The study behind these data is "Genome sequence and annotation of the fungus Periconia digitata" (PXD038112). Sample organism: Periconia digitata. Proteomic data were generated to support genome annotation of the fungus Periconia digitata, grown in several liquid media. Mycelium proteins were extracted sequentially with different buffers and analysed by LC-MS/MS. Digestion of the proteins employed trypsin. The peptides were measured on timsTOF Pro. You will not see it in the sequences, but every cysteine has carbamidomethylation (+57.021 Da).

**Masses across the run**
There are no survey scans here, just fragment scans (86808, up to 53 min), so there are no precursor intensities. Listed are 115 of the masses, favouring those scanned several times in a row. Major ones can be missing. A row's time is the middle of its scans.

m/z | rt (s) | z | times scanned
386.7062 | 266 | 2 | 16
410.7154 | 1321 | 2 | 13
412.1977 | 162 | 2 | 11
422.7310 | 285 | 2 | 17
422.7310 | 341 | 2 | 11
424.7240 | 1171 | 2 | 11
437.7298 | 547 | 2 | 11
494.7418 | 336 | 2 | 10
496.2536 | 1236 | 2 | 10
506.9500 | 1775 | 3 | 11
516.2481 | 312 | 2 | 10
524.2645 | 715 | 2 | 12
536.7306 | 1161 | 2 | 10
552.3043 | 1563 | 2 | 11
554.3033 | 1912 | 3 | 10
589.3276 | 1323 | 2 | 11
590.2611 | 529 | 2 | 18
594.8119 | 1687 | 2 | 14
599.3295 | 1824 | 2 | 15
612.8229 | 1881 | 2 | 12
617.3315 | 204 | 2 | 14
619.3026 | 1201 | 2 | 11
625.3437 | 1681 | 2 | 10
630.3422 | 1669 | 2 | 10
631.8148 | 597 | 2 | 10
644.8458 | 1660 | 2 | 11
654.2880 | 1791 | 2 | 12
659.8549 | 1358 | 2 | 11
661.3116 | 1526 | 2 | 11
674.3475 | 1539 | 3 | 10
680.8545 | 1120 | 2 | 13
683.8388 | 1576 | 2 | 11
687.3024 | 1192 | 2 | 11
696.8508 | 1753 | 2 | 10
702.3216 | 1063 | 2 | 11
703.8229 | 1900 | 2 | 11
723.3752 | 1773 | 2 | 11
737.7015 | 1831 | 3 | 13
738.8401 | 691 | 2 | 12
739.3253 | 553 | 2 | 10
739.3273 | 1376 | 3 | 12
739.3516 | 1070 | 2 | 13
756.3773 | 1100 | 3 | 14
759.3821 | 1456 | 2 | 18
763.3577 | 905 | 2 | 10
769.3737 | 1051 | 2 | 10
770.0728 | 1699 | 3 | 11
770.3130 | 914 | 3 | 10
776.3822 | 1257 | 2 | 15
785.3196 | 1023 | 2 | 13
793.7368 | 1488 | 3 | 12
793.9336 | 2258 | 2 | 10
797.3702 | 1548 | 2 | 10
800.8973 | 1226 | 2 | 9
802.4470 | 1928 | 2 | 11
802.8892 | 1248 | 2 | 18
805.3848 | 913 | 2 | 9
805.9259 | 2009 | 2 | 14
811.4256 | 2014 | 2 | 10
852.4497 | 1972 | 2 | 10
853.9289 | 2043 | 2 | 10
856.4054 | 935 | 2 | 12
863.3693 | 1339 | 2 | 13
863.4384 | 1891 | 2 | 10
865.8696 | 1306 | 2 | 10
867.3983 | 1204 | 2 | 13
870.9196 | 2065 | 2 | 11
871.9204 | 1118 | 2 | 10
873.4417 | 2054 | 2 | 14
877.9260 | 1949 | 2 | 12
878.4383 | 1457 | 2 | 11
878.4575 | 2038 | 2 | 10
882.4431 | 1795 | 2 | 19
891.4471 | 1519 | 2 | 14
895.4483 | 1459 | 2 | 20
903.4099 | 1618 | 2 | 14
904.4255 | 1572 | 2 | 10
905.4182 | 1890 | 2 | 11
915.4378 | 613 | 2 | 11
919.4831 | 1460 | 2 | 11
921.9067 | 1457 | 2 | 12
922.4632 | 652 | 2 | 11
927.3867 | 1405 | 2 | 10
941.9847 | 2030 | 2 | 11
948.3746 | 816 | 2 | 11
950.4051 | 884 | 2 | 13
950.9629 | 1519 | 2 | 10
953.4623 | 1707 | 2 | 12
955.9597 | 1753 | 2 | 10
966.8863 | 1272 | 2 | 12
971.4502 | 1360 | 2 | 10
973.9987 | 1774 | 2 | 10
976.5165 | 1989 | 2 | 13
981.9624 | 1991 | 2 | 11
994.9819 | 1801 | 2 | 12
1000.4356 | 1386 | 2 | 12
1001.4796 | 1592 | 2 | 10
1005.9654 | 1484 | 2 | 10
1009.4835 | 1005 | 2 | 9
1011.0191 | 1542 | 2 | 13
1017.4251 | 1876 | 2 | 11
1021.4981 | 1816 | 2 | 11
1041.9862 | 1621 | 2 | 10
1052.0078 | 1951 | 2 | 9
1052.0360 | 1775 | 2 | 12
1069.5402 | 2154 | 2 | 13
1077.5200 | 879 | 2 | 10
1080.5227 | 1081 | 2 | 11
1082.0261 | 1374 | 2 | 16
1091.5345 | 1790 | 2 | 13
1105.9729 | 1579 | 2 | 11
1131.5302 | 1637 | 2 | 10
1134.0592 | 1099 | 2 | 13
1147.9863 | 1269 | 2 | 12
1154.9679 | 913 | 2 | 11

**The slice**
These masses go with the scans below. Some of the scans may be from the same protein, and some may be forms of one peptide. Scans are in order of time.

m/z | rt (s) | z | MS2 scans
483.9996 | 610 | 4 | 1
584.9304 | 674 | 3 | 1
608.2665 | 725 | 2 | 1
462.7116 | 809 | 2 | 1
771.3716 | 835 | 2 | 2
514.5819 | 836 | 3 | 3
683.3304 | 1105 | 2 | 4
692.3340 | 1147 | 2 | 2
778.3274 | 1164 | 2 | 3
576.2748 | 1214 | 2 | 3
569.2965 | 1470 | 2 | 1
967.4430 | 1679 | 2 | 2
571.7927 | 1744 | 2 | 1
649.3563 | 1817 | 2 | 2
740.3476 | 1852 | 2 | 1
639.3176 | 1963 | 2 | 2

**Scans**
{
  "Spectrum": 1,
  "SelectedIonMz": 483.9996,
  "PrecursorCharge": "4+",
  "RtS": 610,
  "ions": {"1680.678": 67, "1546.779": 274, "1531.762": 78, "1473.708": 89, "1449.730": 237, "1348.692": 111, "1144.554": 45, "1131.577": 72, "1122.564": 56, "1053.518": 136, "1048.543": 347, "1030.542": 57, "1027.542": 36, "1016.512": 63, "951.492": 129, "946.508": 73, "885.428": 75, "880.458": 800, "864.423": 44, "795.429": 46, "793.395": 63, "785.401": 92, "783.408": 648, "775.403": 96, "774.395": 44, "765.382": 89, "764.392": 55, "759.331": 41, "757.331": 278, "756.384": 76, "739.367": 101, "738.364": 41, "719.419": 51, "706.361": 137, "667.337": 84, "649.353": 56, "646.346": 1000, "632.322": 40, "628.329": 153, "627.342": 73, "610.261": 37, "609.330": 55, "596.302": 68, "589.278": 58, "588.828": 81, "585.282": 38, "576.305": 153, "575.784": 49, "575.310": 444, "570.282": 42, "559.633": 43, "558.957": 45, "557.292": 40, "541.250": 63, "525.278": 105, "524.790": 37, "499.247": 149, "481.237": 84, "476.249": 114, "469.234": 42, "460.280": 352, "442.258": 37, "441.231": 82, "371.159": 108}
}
Call: [+42.0106]-SEKPTGDKPAPHADTALR (confidence 99%)
Source protein: CUE domain-containing protein (PDIGIT_LOCUS131, A0A9W4U2E6)
Fragment ions:
460.280 → y4
476.249 → y9 2+
499.247 → int(PTGDK)
557.292 → y5-H2O
558.957 → y16 3+
575.310 → y5
575.784 → b11 2+
585.282 → b5
588.828 → y11 2+
596.302 → int(PTGDKP)
628.329 → y6-H2O
646.346 → y6
757.331 → b7
765.382 → y15-NH3 2+
783.408 → y7
880.458 → y8
885.428 → b8
951.492 → y9
1030.542 → y10-H2O
1048.543 → y10
1053.518 → b10
1348.692 → y13
1449.730 → y14
1473.708 → b14
1546.779 → y15

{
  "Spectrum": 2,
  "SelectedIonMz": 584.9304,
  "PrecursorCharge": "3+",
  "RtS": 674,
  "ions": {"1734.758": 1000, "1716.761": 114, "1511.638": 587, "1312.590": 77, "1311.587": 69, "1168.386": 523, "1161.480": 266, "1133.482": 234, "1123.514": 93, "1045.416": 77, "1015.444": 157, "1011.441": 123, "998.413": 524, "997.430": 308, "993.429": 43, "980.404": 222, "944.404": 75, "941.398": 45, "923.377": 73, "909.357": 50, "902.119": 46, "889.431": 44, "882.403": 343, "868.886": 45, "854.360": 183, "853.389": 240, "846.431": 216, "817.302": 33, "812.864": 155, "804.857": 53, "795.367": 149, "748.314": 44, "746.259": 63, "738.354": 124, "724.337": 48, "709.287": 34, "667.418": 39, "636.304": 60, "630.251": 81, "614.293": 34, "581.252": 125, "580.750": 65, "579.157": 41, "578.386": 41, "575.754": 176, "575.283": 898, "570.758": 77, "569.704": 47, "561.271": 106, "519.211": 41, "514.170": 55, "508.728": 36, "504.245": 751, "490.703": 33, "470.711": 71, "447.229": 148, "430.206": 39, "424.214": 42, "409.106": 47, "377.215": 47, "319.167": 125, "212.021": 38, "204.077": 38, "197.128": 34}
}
Call: QLAEHYESGYAGQGSR (confidence 99%)
Source protein: CUE domain-containing protein (PDIGIT_LOCUS131, A0A9W4U2E6)
Fragment ions:
319.167 → y3
424.214 → b4-H2O
430.206 → y4-NH3
447.229 → y4
470.711 → b8-H2O 2+
504.245 → y5
561.271 → b5-H2O
575.283 → y6
580.750 → b10-H2O 2+
581.252 → b10-NH3 2+
709.287 → b13-NH3 2+
724.337 → b6-H2O
738.354 → y7
795.367 → y8
812.864 → y15 2+
853.389 → b7-H2O
854.360 → b7-NH3
882.403 → y9
941.398 → b8-NH3
993.429 → y10-H2O
997.430 → b9-H2O
998.413 → b9-NH3
1011.441 → y10
1015.444 → b9
1161.480 → b10-NH3
1311.587 → y12
1312.590 → y12 M+1
1511.638 → y14

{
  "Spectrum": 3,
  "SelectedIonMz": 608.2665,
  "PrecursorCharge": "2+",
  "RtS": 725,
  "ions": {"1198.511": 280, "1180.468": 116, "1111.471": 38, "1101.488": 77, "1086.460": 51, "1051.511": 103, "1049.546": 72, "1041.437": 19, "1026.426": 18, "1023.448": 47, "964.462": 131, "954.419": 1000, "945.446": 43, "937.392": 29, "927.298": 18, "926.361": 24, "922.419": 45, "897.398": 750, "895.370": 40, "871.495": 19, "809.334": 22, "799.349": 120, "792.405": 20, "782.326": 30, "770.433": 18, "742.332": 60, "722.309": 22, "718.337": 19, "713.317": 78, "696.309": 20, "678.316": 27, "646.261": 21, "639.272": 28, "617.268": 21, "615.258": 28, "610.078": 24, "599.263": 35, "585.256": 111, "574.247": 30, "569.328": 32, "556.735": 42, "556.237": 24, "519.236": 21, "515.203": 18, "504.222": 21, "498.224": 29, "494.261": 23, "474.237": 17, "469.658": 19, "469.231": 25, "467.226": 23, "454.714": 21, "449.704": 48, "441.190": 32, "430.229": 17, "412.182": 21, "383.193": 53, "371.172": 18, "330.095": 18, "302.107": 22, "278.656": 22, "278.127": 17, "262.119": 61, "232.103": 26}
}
Call: NFGPSQSDQVH (confidence 99%)
Source protein: CUE domain-containing protein (PDIGIT_LOCUS131, A0A9W4U2E6)
Fragment ions:
262.119 → b2
302.107 → b3-NH3
383.193 → y3
498.224 → y4
515.203 → int(PSQSD)
585.256 → y5
599.263 → precursor-H2O 2+
713.317 → y6
782.326 → y7-H2O
897.398 → y8
937.392 → y9-NH3
954.419 → y9
1101.488 → y10

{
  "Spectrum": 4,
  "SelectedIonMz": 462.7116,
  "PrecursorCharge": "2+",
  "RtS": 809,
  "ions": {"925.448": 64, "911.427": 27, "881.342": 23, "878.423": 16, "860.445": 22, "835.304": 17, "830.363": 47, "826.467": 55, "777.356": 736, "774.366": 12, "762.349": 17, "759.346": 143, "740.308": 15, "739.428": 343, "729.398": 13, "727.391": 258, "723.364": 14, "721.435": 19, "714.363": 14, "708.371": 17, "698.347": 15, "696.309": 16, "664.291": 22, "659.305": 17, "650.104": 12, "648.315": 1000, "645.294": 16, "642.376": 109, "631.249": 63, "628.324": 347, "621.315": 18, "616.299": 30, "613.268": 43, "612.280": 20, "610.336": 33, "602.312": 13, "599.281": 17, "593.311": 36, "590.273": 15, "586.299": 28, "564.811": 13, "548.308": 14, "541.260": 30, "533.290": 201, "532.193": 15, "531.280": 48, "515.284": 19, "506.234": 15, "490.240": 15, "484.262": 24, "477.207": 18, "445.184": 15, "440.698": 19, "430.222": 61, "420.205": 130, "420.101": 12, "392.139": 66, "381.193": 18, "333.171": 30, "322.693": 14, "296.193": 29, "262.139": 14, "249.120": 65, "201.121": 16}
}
Call: FEDLSADK (confidence 99%)
Source protein: T-complex protein 1 subunit epsilon (PDIGIT_LOCUS5019, A0A9W4XNY2)
Fragment ions:
201.121 → int(LS)
249.120 → a2
262.139 → y2
333.171 → y3
392.139 → b3
420.205 → y4
515.284 → y5-H2O
533.290 → y5
645.294 → b6-H2O
648.315 → y6
759.346 → y7-H2O
777.356 → y7

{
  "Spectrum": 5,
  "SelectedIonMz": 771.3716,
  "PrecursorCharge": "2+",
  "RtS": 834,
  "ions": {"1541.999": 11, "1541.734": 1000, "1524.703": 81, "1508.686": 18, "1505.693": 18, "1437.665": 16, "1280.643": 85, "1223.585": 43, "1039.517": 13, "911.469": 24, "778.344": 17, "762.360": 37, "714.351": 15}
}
Compared with scan 3, this peptide measures about 326.21 Da heavier. Shifted by that mass: scan 3's y5 to 911.469 (y8 here), y6 to 1039.517 (y9 here), y9 to 1280.643 (y12 here).
Call: NFGPSQSDQVHGIR (confidence 90%)
Source protein: CUE domain-containing protein (PDIGIT_LOCUS131, A0A9W4U2E6)
Fragment ions:
714.351 → y13 2+
762.360 → precursor-H2O 2+
911.469 → y8
1039.517 → y9
1280.643 → y12

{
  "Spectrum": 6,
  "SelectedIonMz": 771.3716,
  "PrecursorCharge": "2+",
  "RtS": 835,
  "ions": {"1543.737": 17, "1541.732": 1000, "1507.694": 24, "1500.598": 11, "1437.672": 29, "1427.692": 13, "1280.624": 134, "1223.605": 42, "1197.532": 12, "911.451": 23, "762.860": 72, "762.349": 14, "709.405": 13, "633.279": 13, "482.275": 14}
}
Relative to scan 3, the neutral mass is about 326.21 Da heavier. Shifted by that mass: scan 3's y3 to 709.405 (y6 here), y8 to 1223.605 (y11 here), y9 to 1280.624 (y12 here), y10 to 1427.692 (y13 here).
Call: NFGPSQSDQVHGIR (confidence 90%)
Source protein: CUE domain-containing protein (PDIGIT_LOCUS131, A0A9W4U2E6)
Fragment ions:
482.275 → y4
709.405 → y6
762.860 → precursor-NH3 2+
1223.605 → y11
1280.624 → y12
1427.692 → y13
1541.732 → precursor

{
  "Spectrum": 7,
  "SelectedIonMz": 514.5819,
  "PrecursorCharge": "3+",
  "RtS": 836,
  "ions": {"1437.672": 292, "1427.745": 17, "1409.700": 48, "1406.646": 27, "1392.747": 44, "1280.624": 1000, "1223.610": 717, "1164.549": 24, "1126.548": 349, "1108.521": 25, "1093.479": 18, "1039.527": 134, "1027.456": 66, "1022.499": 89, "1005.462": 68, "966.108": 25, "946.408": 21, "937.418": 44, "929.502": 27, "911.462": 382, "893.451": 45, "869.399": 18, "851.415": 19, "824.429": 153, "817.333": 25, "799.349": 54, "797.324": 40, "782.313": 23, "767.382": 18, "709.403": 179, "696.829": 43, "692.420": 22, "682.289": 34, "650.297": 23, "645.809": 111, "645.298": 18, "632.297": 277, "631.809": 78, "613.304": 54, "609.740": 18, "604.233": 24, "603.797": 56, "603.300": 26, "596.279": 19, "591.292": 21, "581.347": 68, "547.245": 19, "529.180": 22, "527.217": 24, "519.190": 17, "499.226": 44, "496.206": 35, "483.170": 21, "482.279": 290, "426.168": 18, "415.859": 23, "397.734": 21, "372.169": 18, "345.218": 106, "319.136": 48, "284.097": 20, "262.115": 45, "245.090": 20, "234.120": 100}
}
Same neutral mass as scan 5, in a different charge state and at about the same time. Shared peaks include that scan's y8, y9 and y12.
Call: NFGPSQSDQVHGIR (confidence 99%)
Source protein: CUE domain-containing protein (PDIGIT_LOCUS131, A0A9W4U2E6)
Fragment ions:
234.120 → a2
245.090 → b2-NH3
262.115 → b2
319.136 → b3
345.218 → y3
482.279 → y4
581.347 → y5
603.300 → y11-H2O 2+
603.797 → y11-NH3 2+
631.809 → y12-H2O 2+
632.297 → y12-NH3 2+
709.403 → y6
824.429 → y7
893.451 → y8-H2O
911.462 → y8
1022.499 → y9-NH3
1039.527 → y9
1126.548 → y10
1223.610 → y11
1280.624 → y12

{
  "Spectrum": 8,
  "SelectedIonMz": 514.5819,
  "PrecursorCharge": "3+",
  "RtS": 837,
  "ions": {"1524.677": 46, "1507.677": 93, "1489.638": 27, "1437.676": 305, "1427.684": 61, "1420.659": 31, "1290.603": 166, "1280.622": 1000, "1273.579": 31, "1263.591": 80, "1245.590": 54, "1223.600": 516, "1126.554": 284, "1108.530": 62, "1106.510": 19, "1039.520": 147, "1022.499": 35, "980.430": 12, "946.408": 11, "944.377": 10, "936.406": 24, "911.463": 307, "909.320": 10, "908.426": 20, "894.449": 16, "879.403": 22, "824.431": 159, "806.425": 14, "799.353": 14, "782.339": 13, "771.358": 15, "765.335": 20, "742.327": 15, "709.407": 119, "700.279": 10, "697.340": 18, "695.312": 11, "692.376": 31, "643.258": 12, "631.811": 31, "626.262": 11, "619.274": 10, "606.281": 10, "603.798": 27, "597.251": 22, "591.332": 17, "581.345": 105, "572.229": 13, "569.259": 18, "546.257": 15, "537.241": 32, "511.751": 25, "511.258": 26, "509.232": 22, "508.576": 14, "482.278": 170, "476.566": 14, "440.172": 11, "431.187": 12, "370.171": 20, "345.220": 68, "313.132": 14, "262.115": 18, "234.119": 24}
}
Same precursor as scan 7 and at about the same time. The peaks in common include scan 7's y5, y6, y7, y8, y9, y10, y11 and y12.
Call: NFGPSQSDQVHGIR (confidence 99%)
Source protein: CUE domain-containing protein (PDIGIT_LOCUS131, A0A9W4U2E6)
Fragment ions:
234.119 → a2
262.115 → b2
345.220 → y3
370.171 → int(GPSQ)
476.566 → y13 3+
482.278 → y4
508.576 → precursor-H2O 3+
511.258 → y9-H2O 2+
511.751 → y9-NH3 2+
581.345 → y5
603.798 → y11-NH3 2+
631.811 → y12-H2O 2+
643.258 → int(PSQSDQ)
692.376 → y6-NH3
709.407 → y6
806.425 → y7-H2O
824.431 → y7
894.449 → y8-NH3
911.463 → y8
944.377 → b9-NH3
1022.499 → y9-NH3
1039.520 → y9
1108.530 → y10-H2O
1126.554 → y10
1223.600 → y11
1263.591 → y12-NH3
1280.622 → y12
1427.684 → y13

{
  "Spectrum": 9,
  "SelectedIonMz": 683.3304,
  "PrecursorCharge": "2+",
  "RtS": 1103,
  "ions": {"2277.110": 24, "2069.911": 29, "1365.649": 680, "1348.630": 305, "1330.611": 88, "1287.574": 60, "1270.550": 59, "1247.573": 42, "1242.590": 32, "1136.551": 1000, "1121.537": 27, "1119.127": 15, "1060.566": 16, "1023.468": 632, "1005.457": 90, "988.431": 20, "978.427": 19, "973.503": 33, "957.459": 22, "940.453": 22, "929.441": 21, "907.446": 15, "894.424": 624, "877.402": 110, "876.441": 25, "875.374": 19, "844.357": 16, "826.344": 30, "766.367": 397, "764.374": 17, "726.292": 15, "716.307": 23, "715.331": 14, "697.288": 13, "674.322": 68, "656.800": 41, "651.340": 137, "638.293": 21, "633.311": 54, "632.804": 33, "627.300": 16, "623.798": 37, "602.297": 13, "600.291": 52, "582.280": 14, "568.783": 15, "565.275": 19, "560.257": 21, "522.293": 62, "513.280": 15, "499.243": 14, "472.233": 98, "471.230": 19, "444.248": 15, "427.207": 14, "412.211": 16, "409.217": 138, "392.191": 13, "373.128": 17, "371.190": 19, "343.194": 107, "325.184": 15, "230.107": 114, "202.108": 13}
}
Call: TQLEQDEIYAR (confidence 99%)
Source protein: CUE domain-containing protein (PDIGIT_LOCUS131, A0A9W4U2E6)
Fragment ions:
230.107 → b2
325.184 → b3-H2O
343.194 → b3
371.190 → int(QLE)
392.191 → y3-NH3
409.217 → y3
472.233 → b4
499.243 → int(QLEQ)
522.293 → y4
560.257 → y9-NH3 2+
568.783 → y9 2+
582.280 → b5-H2O
600.291 → b5
623.798 → y10-H2O 2+
632.804 → y10 2+
651.340 → y5
674.322 → precursor-H2O 2+
715.331 → b6
766.367 → y6
826.344 → b7-H2O
844.357 → b7
877.402 → y7-NH3
894.424 → y7
957.459 → b8
1005.457 → y8-H2O
1023.468 → y8
1136.551 → y9
1247.573 → y10-NH3
1365.649 → precursor

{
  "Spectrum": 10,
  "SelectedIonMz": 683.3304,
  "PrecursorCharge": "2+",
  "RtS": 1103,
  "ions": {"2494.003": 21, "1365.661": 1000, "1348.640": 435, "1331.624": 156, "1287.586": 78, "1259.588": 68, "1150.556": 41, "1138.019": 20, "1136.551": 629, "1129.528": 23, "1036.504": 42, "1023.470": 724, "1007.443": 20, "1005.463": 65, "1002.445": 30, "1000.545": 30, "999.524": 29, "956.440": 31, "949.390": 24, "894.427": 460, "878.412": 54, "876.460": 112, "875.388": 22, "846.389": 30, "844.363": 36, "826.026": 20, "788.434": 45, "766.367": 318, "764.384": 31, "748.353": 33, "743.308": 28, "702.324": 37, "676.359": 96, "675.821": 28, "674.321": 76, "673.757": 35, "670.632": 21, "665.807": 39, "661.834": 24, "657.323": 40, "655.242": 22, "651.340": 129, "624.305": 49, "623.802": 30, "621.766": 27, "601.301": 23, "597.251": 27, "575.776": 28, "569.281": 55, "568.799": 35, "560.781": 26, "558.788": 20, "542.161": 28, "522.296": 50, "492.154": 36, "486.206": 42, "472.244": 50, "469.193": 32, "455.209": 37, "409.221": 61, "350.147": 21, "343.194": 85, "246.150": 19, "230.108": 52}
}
The same precursor as scan 9 and at about the same time. Recurring here: that scan's b7, y3, y4, y5, y6, y7, y8 and y9.
Call: TQLEQDEIYAR (confidence 99%)
Source protein: CUE domain-containing protein (PDIGIT_LOCUS131, A0A9W4U2E6)
Fragment ions:
230.108 → b2
246.150 → y2
343.194 → b3
409.221 → y3
455.209 → b4-NH3
472.244 → b4
522.296 → y4
623.802 → y10-H2O 2+
624.305 → y10-NH3 2+
651.340 → y5
674.321 → precursor-H2O 2+
748.353 → y6-H2O
766.367 → y6
844.363 → b7
894.427 → y7
1005.463 → y8-H2O
1023.470 → y8
1136.551 → y9
1365.661 → precursor

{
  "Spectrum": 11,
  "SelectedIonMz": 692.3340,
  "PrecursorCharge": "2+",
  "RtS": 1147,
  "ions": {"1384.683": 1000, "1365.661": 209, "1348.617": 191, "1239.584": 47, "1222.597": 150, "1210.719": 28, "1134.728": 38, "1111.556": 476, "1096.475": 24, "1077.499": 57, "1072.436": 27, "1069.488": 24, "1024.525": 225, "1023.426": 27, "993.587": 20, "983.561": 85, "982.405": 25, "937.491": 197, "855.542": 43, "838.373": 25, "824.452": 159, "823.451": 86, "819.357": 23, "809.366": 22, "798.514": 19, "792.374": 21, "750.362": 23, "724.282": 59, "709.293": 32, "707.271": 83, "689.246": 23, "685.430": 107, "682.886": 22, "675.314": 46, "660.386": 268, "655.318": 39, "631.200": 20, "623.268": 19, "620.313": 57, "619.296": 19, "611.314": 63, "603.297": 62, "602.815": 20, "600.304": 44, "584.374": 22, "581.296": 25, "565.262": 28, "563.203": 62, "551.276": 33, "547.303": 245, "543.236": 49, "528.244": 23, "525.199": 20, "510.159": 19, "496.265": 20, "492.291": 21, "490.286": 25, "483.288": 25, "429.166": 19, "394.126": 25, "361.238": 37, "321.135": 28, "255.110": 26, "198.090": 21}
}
Call: GSQSSNYLGETLK (confidence 99%)
Source protein: Rho-GAP domain-containing protein (PDIGIT_LOCUS14895, A0A9W4UTC6)
Fragment ions:
255.110 → b3-H2O
361.238 → y3
429.166 → b5-H2O
490.286 → y4
547.303 → y5
611.314 → y11-H2O 2+
620.313 → y11 2+
655.318 → y12-NH3 2+
660.386 → y6
724.282 → b7
819.357 → b8-H2O
823.451 → y7
937.491 → y8
1023.426 → b10
1024.525 → y9
1111.556 → y10
1222.597 → y11-NH3

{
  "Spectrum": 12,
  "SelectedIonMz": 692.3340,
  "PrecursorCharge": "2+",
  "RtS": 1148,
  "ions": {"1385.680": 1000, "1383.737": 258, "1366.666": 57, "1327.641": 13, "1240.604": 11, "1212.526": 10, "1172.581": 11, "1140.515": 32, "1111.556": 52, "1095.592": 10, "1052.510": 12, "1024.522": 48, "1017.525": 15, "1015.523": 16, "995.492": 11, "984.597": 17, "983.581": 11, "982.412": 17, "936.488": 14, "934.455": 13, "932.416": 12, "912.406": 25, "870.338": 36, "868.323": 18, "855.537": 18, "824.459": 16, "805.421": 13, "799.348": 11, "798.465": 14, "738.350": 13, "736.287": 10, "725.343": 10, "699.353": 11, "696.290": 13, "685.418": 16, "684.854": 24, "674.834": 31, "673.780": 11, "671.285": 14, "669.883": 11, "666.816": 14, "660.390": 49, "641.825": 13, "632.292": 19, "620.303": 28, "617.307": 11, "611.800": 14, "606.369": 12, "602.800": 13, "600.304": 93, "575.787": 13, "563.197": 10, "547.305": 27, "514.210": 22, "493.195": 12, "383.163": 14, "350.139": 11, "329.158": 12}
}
The same precursor as scan 11 and at about the same time. The peaks in common include scan 11's y5, y6, y9, y10 and y11 2+.
Call: GSQSSNYLGETLK (confidence 90%)
Source protein: Rho-GAP domain-containing protein (PDIGIT_LOCUS14895, A0A9W4UTC6)
Fragment ions:
547.305 → y5
611.800 → y11-NH3 2+
620.303 → y11 2+
660.390 → y6
1024.522 → y9
1111.556 → y10

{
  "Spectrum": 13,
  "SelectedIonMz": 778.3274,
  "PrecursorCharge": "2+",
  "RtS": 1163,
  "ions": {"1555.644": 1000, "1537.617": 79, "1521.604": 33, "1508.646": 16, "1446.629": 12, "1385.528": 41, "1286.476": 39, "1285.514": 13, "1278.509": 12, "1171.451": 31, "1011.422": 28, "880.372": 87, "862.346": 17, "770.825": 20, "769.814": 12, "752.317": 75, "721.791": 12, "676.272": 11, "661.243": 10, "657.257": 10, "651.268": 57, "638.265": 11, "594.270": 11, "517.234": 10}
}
Call: LGVDCMQTGSNDMK (confidence 99%)
Source protein: T-complex protein 1 subunit epsilon (PDIGIT_LOCUS5019, A0A9W4XNY2)
Fragment ions:
651.268 → y6
676.272 → b6
721.791 → y13 2+
752.317 → y7
769.814 → precursor-NH3 2+
880.372 → y8
1011.422 → y9
1171.451 → y10
1278.509 → b12
1286.476 → y11
1385.528 → y12
1555.644 → precursor

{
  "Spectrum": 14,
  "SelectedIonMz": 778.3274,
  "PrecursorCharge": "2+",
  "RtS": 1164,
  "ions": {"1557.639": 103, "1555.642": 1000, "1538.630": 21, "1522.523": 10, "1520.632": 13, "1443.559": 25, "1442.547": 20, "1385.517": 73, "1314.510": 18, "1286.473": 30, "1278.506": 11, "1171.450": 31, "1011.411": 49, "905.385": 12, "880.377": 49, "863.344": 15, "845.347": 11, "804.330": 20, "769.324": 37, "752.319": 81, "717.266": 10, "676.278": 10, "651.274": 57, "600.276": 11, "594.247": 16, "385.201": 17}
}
The same precursor as scan 13 and at about the same time. Recurring here: scan 13's b12, y6, y7, y8, y9, y10, y11 and y12.
Call: LGVDCMQTGSNDMK (confidence 99%)
Source protein: T-complex protein 1 subunit epsilon (PDIGIT_LOCUS5019, A0A9W4XNY2)
Fragment ions:
385.201 → b4
594.247 → y5
651.274 → y6
676.278 → b6
752.319 → y7
769.324 → precursor-H2O 2+
804.330 → b7
863.344 → y8-NH3
880.377 → y8
905.385 → b8
1011.411 → y9
1171.450 → y10
1278.506 → b12
1286.473 → y11
1385.517 → y12
1442.547 → y13
1443.559 → y13 M+1
1555.642 → precursor

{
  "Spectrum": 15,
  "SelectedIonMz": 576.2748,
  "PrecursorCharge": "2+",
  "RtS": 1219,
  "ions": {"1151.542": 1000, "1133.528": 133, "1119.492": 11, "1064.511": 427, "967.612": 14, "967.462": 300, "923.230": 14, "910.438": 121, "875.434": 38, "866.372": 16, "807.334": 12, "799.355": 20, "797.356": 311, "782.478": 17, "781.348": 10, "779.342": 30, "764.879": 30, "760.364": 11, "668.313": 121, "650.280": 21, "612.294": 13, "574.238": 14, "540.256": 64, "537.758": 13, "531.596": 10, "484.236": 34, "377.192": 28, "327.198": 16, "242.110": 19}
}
Call: SPGLEQYAMR (confidence 99%)
Source protein: T-complex protein 1 subunit epsilon (PDIGIT_LOCUS5019, A0A9W4XNY2)
Fragment ions:
242.110 → b3
377.192 → y3
484.236 → b5
540.256 → y4
612.294 → b6
668.313 → y5
779.342 → y6-H2O
797.356 → y6
910.438 → y7
967.462 → y8
1064.511 → y9
1151.542 → precursor

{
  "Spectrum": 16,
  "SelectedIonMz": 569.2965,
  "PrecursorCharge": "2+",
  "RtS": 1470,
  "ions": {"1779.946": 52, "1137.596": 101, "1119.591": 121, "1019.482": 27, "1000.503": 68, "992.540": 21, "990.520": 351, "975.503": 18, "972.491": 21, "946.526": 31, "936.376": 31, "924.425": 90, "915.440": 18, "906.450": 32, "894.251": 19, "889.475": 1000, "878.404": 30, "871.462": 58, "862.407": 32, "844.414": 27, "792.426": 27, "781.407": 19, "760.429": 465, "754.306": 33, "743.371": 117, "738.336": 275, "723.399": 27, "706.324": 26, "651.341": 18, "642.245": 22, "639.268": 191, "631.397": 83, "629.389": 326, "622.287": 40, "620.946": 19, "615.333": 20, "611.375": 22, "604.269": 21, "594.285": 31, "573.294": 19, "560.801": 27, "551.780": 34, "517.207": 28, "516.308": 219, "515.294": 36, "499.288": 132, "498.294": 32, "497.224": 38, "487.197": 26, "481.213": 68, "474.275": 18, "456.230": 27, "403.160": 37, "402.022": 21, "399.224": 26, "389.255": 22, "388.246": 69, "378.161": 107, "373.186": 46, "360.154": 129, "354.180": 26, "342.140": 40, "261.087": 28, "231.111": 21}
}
Call: FTEMIQQIK (confidence 99%)
Source protein: T-complex protein 1 subunit epsilon (PDIGIT_LOCUS5019, A0A9W4XNY2)
Fragment ions:
231.111 → b2-H2O
261.087 → int(EM)
360.154 → b3-H2O
373.186 → int(MIQ)
378.161 → b3
388.246 → y3
499.288 → y4-NH3
516.308 → y4
594.285 → a5
604.269 → b5-H2O
622.287 → b5
629.389 → y5
760.429 → y6
871.462 → y7-H2O
878.404 → b7
889.475 → y7
972.491 → y8-H2O
990.520 → y8

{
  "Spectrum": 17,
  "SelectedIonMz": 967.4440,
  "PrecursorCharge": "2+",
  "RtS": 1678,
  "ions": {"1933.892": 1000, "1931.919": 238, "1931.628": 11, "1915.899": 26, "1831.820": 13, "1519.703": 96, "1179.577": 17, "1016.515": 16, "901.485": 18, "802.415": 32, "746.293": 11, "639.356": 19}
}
Call: LDGEPDQYDVYGNPVPR (confidence 90%)
Source protein: CUE domain-containing protein (PDIGIT_LOCUS131, A0A9W4U2E6)
Fragment ions:
639.356 → y6
802.415 → y7
901.485 → y8
1016.515 → y9
1179.577 → y10
1519.703 → y13
1933.892 → precursor

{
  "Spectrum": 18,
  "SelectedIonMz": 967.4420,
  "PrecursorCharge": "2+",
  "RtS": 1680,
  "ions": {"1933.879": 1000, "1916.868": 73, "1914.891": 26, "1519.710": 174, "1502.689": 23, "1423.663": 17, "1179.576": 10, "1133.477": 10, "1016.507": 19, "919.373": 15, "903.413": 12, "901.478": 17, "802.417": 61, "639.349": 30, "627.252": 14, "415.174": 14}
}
The same precursor as scan 17 and at about the same time. Recurring here: scan 17's y6, y7, y8, y9, y10 and y13.
Call: LDGEPDQYDVYGNPVPR (confidence 90%)
Source protein: CUE domain-containing protein (PDIGIT_LOCUS131, A0A9W4U2E6)
Fragment ions:
415.174 → b4
627.252 → b6
639.349 → y6
802.417 → y7
901.478 → y8
1016.507 → y9
1179.576 → y10
1502.689 → y13-NH3
1519.710 → y13
1933.879 → precursor

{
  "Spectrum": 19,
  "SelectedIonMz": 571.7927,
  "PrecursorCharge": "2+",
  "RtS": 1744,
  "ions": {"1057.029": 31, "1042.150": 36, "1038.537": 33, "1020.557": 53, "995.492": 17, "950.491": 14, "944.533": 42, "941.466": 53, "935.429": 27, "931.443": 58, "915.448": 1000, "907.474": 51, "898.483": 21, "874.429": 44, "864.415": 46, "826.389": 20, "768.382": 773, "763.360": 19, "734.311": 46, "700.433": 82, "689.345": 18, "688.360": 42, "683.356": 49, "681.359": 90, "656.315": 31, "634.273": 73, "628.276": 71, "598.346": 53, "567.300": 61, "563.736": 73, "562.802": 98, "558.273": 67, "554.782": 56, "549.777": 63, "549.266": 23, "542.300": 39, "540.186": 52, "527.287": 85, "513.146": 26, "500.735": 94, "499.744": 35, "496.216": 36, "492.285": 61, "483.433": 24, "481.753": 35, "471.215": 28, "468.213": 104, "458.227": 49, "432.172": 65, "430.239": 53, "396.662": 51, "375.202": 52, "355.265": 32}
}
Call: NIFSNFTATK (confidence 35%)
Source protein: Rho-GAP domain-containing protein (PDIGIT_LOCUS14895, A0A9W4UTC6), if the peptide is right
Fragment ions:
375.202 → b3
458.227 → y8 2+
496.216 → int(FSNF)
567.300 → y5
681.359 → y6
768.382 → y7
915.448 → y8

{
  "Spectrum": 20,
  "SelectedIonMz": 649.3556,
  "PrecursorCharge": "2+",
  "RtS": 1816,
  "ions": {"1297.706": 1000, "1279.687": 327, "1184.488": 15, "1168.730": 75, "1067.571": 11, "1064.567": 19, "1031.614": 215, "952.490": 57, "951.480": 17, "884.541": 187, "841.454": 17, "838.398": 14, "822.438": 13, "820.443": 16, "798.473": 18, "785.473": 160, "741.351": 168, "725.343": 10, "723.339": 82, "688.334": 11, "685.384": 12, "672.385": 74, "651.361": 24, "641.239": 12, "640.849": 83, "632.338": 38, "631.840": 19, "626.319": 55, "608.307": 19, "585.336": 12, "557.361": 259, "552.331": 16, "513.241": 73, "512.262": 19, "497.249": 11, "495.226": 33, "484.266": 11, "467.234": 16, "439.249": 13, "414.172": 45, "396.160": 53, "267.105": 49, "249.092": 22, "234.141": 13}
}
Call: EHFVIDPLISK (confidence 99%)
Source protein: T-complex protein 1 subunit epsilon (PDIGIT_LOCUS5019, A0A9W4XNY2)
Fragment ions:
234.141 → y2
249.092 → b2-H2O
267.105 → b2
396.160 → b3-H2O
414.172 → b3
439.249 → int(IDPL)
467.234 → b8-H2O 2+
495.226 → b4-H2O
513.241 → b4
557.361 → y5
608.307 → b5-H2O
626.319 → b5
640.849 → precursor-NH3 2+
672.385 → y6
723.339 → b6-H2O
741.351 → b6
785.473 → y7
838.398 → b7
884.541 → y8
951.480 → b8
1031.614 → y9
1064.567 → b9
1297.706 → precursor

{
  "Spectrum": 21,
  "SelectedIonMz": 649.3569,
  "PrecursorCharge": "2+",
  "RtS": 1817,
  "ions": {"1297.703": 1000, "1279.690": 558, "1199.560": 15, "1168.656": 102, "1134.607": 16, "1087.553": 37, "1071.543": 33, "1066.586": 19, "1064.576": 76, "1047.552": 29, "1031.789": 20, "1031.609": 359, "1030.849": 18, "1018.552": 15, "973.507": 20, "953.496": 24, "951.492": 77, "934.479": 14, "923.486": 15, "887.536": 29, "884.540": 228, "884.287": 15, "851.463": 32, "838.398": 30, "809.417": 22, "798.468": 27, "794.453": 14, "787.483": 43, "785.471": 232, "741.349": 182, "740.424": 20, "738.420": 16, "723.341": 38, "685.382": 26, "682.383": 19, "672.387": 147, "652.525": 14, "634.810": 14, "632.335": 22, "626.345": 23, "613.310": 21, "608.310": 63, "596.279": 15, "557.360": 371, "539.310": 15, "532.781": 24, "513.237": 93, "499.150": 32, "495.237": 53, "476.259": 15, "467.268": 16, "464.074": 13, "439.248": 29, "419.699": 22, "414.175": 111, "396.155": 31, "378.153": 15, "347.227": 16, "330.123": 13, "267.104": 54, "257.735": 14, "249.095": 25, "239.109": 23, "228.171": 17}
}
Same precursor as scan 20 and at about the same time. The peaks in common include scan 20's b7, b8, b9, y5, y6, y7, y8 and y9.
Call: EHFVIDPLISK (confidence 99%)
Source protein: T-complex protein 1 subunit epsilon (PDIGIT_LOCUS5019, A0A9W4XNY2)
Fragment ions:
239.109 → a2
249.095 → b2-H2O
267.104 → b2
347.227 → y3
414.175 → b3
419.699 → b7 2+
495.237 → b4-H2O
513.237 → b4
532.781 → b9 2+
557.360 → y5
608.310 → b5-H2O
672.387 → y6
723.341 → b6-H2O
741.349 → b6
785.471 → y7
838.398 → b7
884.540 → y8
923.486 → a8
951.492 → b8
1031.609 → y9
1064.576 → b9
1168.656 → y10
1297.703 → precursor

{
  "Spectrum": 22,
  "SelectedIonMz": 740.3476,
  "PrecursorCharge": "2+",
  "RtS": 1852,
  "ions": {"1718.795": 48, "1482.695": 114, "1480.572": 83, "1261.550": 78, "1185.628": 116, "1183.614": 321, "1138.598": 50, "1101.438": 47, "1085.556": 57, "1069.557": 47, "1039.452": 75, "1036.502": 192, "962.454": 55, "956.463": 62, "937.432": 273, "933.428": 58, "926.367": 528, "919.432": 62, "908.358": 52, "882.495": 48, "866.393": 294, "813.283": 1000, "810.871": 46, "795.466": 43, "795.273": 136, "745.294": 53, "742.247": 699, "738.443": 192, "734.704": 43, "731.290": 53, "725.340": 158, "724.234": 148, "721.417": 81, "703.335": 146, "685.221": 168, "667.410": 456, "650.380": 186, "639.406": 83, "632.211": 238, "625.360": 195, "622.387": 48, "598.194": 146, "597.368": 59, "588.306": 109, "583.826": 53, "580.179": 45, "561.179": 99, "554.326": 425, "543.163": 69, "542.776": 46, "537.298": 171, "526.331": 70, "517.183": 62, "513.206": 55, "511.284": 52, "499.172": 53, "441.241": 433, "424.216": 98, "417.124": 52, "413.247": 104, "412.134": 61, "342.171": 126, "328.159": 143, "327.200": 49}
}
Call: INNVIIAGSGEDDY (confidence 95%)
Source protein: T-complex protein 1 subunit epsilon (PDIGIT_LOCUS5019, A0A9W4XNY2)
Fragment ions:
327.200 → int(NVI)
328.159 → int(NNV)
342.171 → b3
412.134 → y3
413.247 → a4
417.124 → int(GEDD)
424.216 → b4-NH3
441.241 → b4
526.331 → a5
537.298 → b5-NH3
554.326 → b5
580.179 → y5-H2O
598.194 → y5
650.380 → b6-NH3
667.410 → b6
685.221 → y6
721.417 → b7-NH3
724.234 → y7-H2O
738.443 → b7
742.247 → y7
795.273 → y8-H2O
795.466 → b8
813.283 → y8
882.495 → b9
908.358 → y9-H2O
926.367 → y9
1039.452 → y10

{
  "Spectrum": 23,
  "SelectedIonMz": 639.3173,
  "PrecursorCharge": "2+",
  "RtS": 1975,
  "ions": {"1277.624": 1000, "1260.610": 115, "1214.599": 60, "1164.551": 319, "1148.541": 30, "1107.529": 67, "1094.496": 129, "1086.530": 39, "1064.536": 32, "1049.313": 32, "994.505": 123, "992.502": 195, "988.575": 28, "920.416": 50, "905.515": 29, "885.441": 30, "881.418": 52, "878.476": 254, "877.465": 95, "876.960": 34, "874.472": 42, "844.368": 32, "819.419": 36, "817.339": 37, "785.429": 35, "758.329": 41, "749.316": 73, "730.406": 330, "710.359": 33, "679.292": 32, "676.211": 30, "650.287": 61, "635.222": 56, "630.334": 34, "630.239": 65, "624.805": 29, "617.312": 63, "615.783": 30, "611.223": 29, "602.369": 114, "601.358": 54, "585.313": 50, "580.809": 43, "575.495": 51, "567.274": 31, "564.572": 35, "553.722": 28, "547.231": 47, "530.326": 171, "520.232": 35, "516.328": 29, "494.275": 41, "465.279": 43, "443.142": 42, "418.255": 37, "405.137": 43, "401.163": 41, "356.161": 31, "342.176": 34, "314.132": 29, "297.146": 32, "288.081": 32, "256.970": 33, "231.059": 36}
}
Call: IGDDFEALELR (confidence 99%)
Source protein: CUE domain-containing protein (PDIGIT_LOCUS131, A0A9W4U2E6)
Fragment ions:
288.081 → int(GDD)
401.163 → b4
530.326 → y4
601.358 → y5
730.406 → y6
877.465 → y7
992.502 → y8
1107.529 → y9
1164.551 → y10
1277.624 → precursor

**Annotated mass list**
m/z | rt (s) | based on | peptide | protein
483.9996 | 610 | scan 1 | [+42.0106]-SEKPTGDKPAPHADTALR | CUE domain-containing protein (A0A9W4U2E6)
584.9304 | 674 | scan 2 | QLAEHYESGYAGQGSR | CUE domain-containing protein (A0A9W4U2E6)
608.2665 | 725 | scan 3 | NFGPSQSDQVH | CUE domain-containing protein (A0A9W4U2E6)
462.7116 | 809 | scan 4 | FEDLSADK | T-complex protein 1 subunit epsilon (A0A9W4XNY2)
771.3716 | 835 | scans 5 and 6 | NFGPSQSDQVHGIR | CUE domain-containing protein (A0A9W4U2E6)
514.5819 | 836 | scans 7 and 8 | NFGPSQSDQVHGIR | CUE domain-containing protein (A0A9W4U2E6)
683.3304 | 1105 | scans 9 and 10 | TQLEQDEIYAR | CUE domain-containing protein (A0A9W4U2E6)
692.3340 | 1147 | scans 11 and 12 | GSQSSNYLGETLK | Rho-GAP domain-containing protein (A0A9W4UTC6)
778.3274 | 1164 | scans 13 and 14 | LGVDCMQTGSNDMK | T-complex protein 1 subunit epsilon (A0A9W4XNY2)
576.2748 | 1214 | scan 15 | SPGLEQYAMR | T-complex protein 1 subunit epsilon (A0A9W4XNY2)
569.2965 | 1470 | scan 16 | FTEMIQQIK | T-complex protein 1 subunit epsilon (A0A9W4XNY2)
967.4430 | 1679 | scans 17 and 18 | LDGEPDQYDVYGNPVPR | CUE domain-containing protein (A0A9W4U2E6)
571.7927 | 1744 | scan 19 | NIFSNFTATK (only a guess) | Rho-GAP domain-containing protein (A0A9W4UTC6), if the peptide is right
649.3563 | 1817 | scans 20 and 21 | EHFVIDPLISK | T-complex protein 1 subunit epsilon (A0A9W4XNY2)
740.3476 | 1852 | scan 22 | INNVIIAGSGEDDY | T-complex protein 1 subunit epsilon (A0A9W4XNY2)
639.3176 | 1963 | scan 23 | IGDDFEALELR | CUE domain-containing protein (A0A9W4U2E6)

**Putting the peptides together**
- Scans 1, 2, 3, 5, 6, 7, 8, 9, 10, 17, 18 and 23: 7 peptides of CUE domain-containing protein (PDIGIT_LOCUS131, A0A9W4U2E6). These scans cover residues 2-19, 145-171, 231-247, 253-266 and 287-297 of its 441 residues.
- Scans 4, 13, 14, 15, 16, 20, 21 and 22: 6 peptides of T-complex protein 1 subunit epsilon (PDIGIT_LOCUS5019, A0A9W4XNY2). These scans cover residues 290-298, 350-357, 445-454, 494-518 and 535-548 of its 548 residues.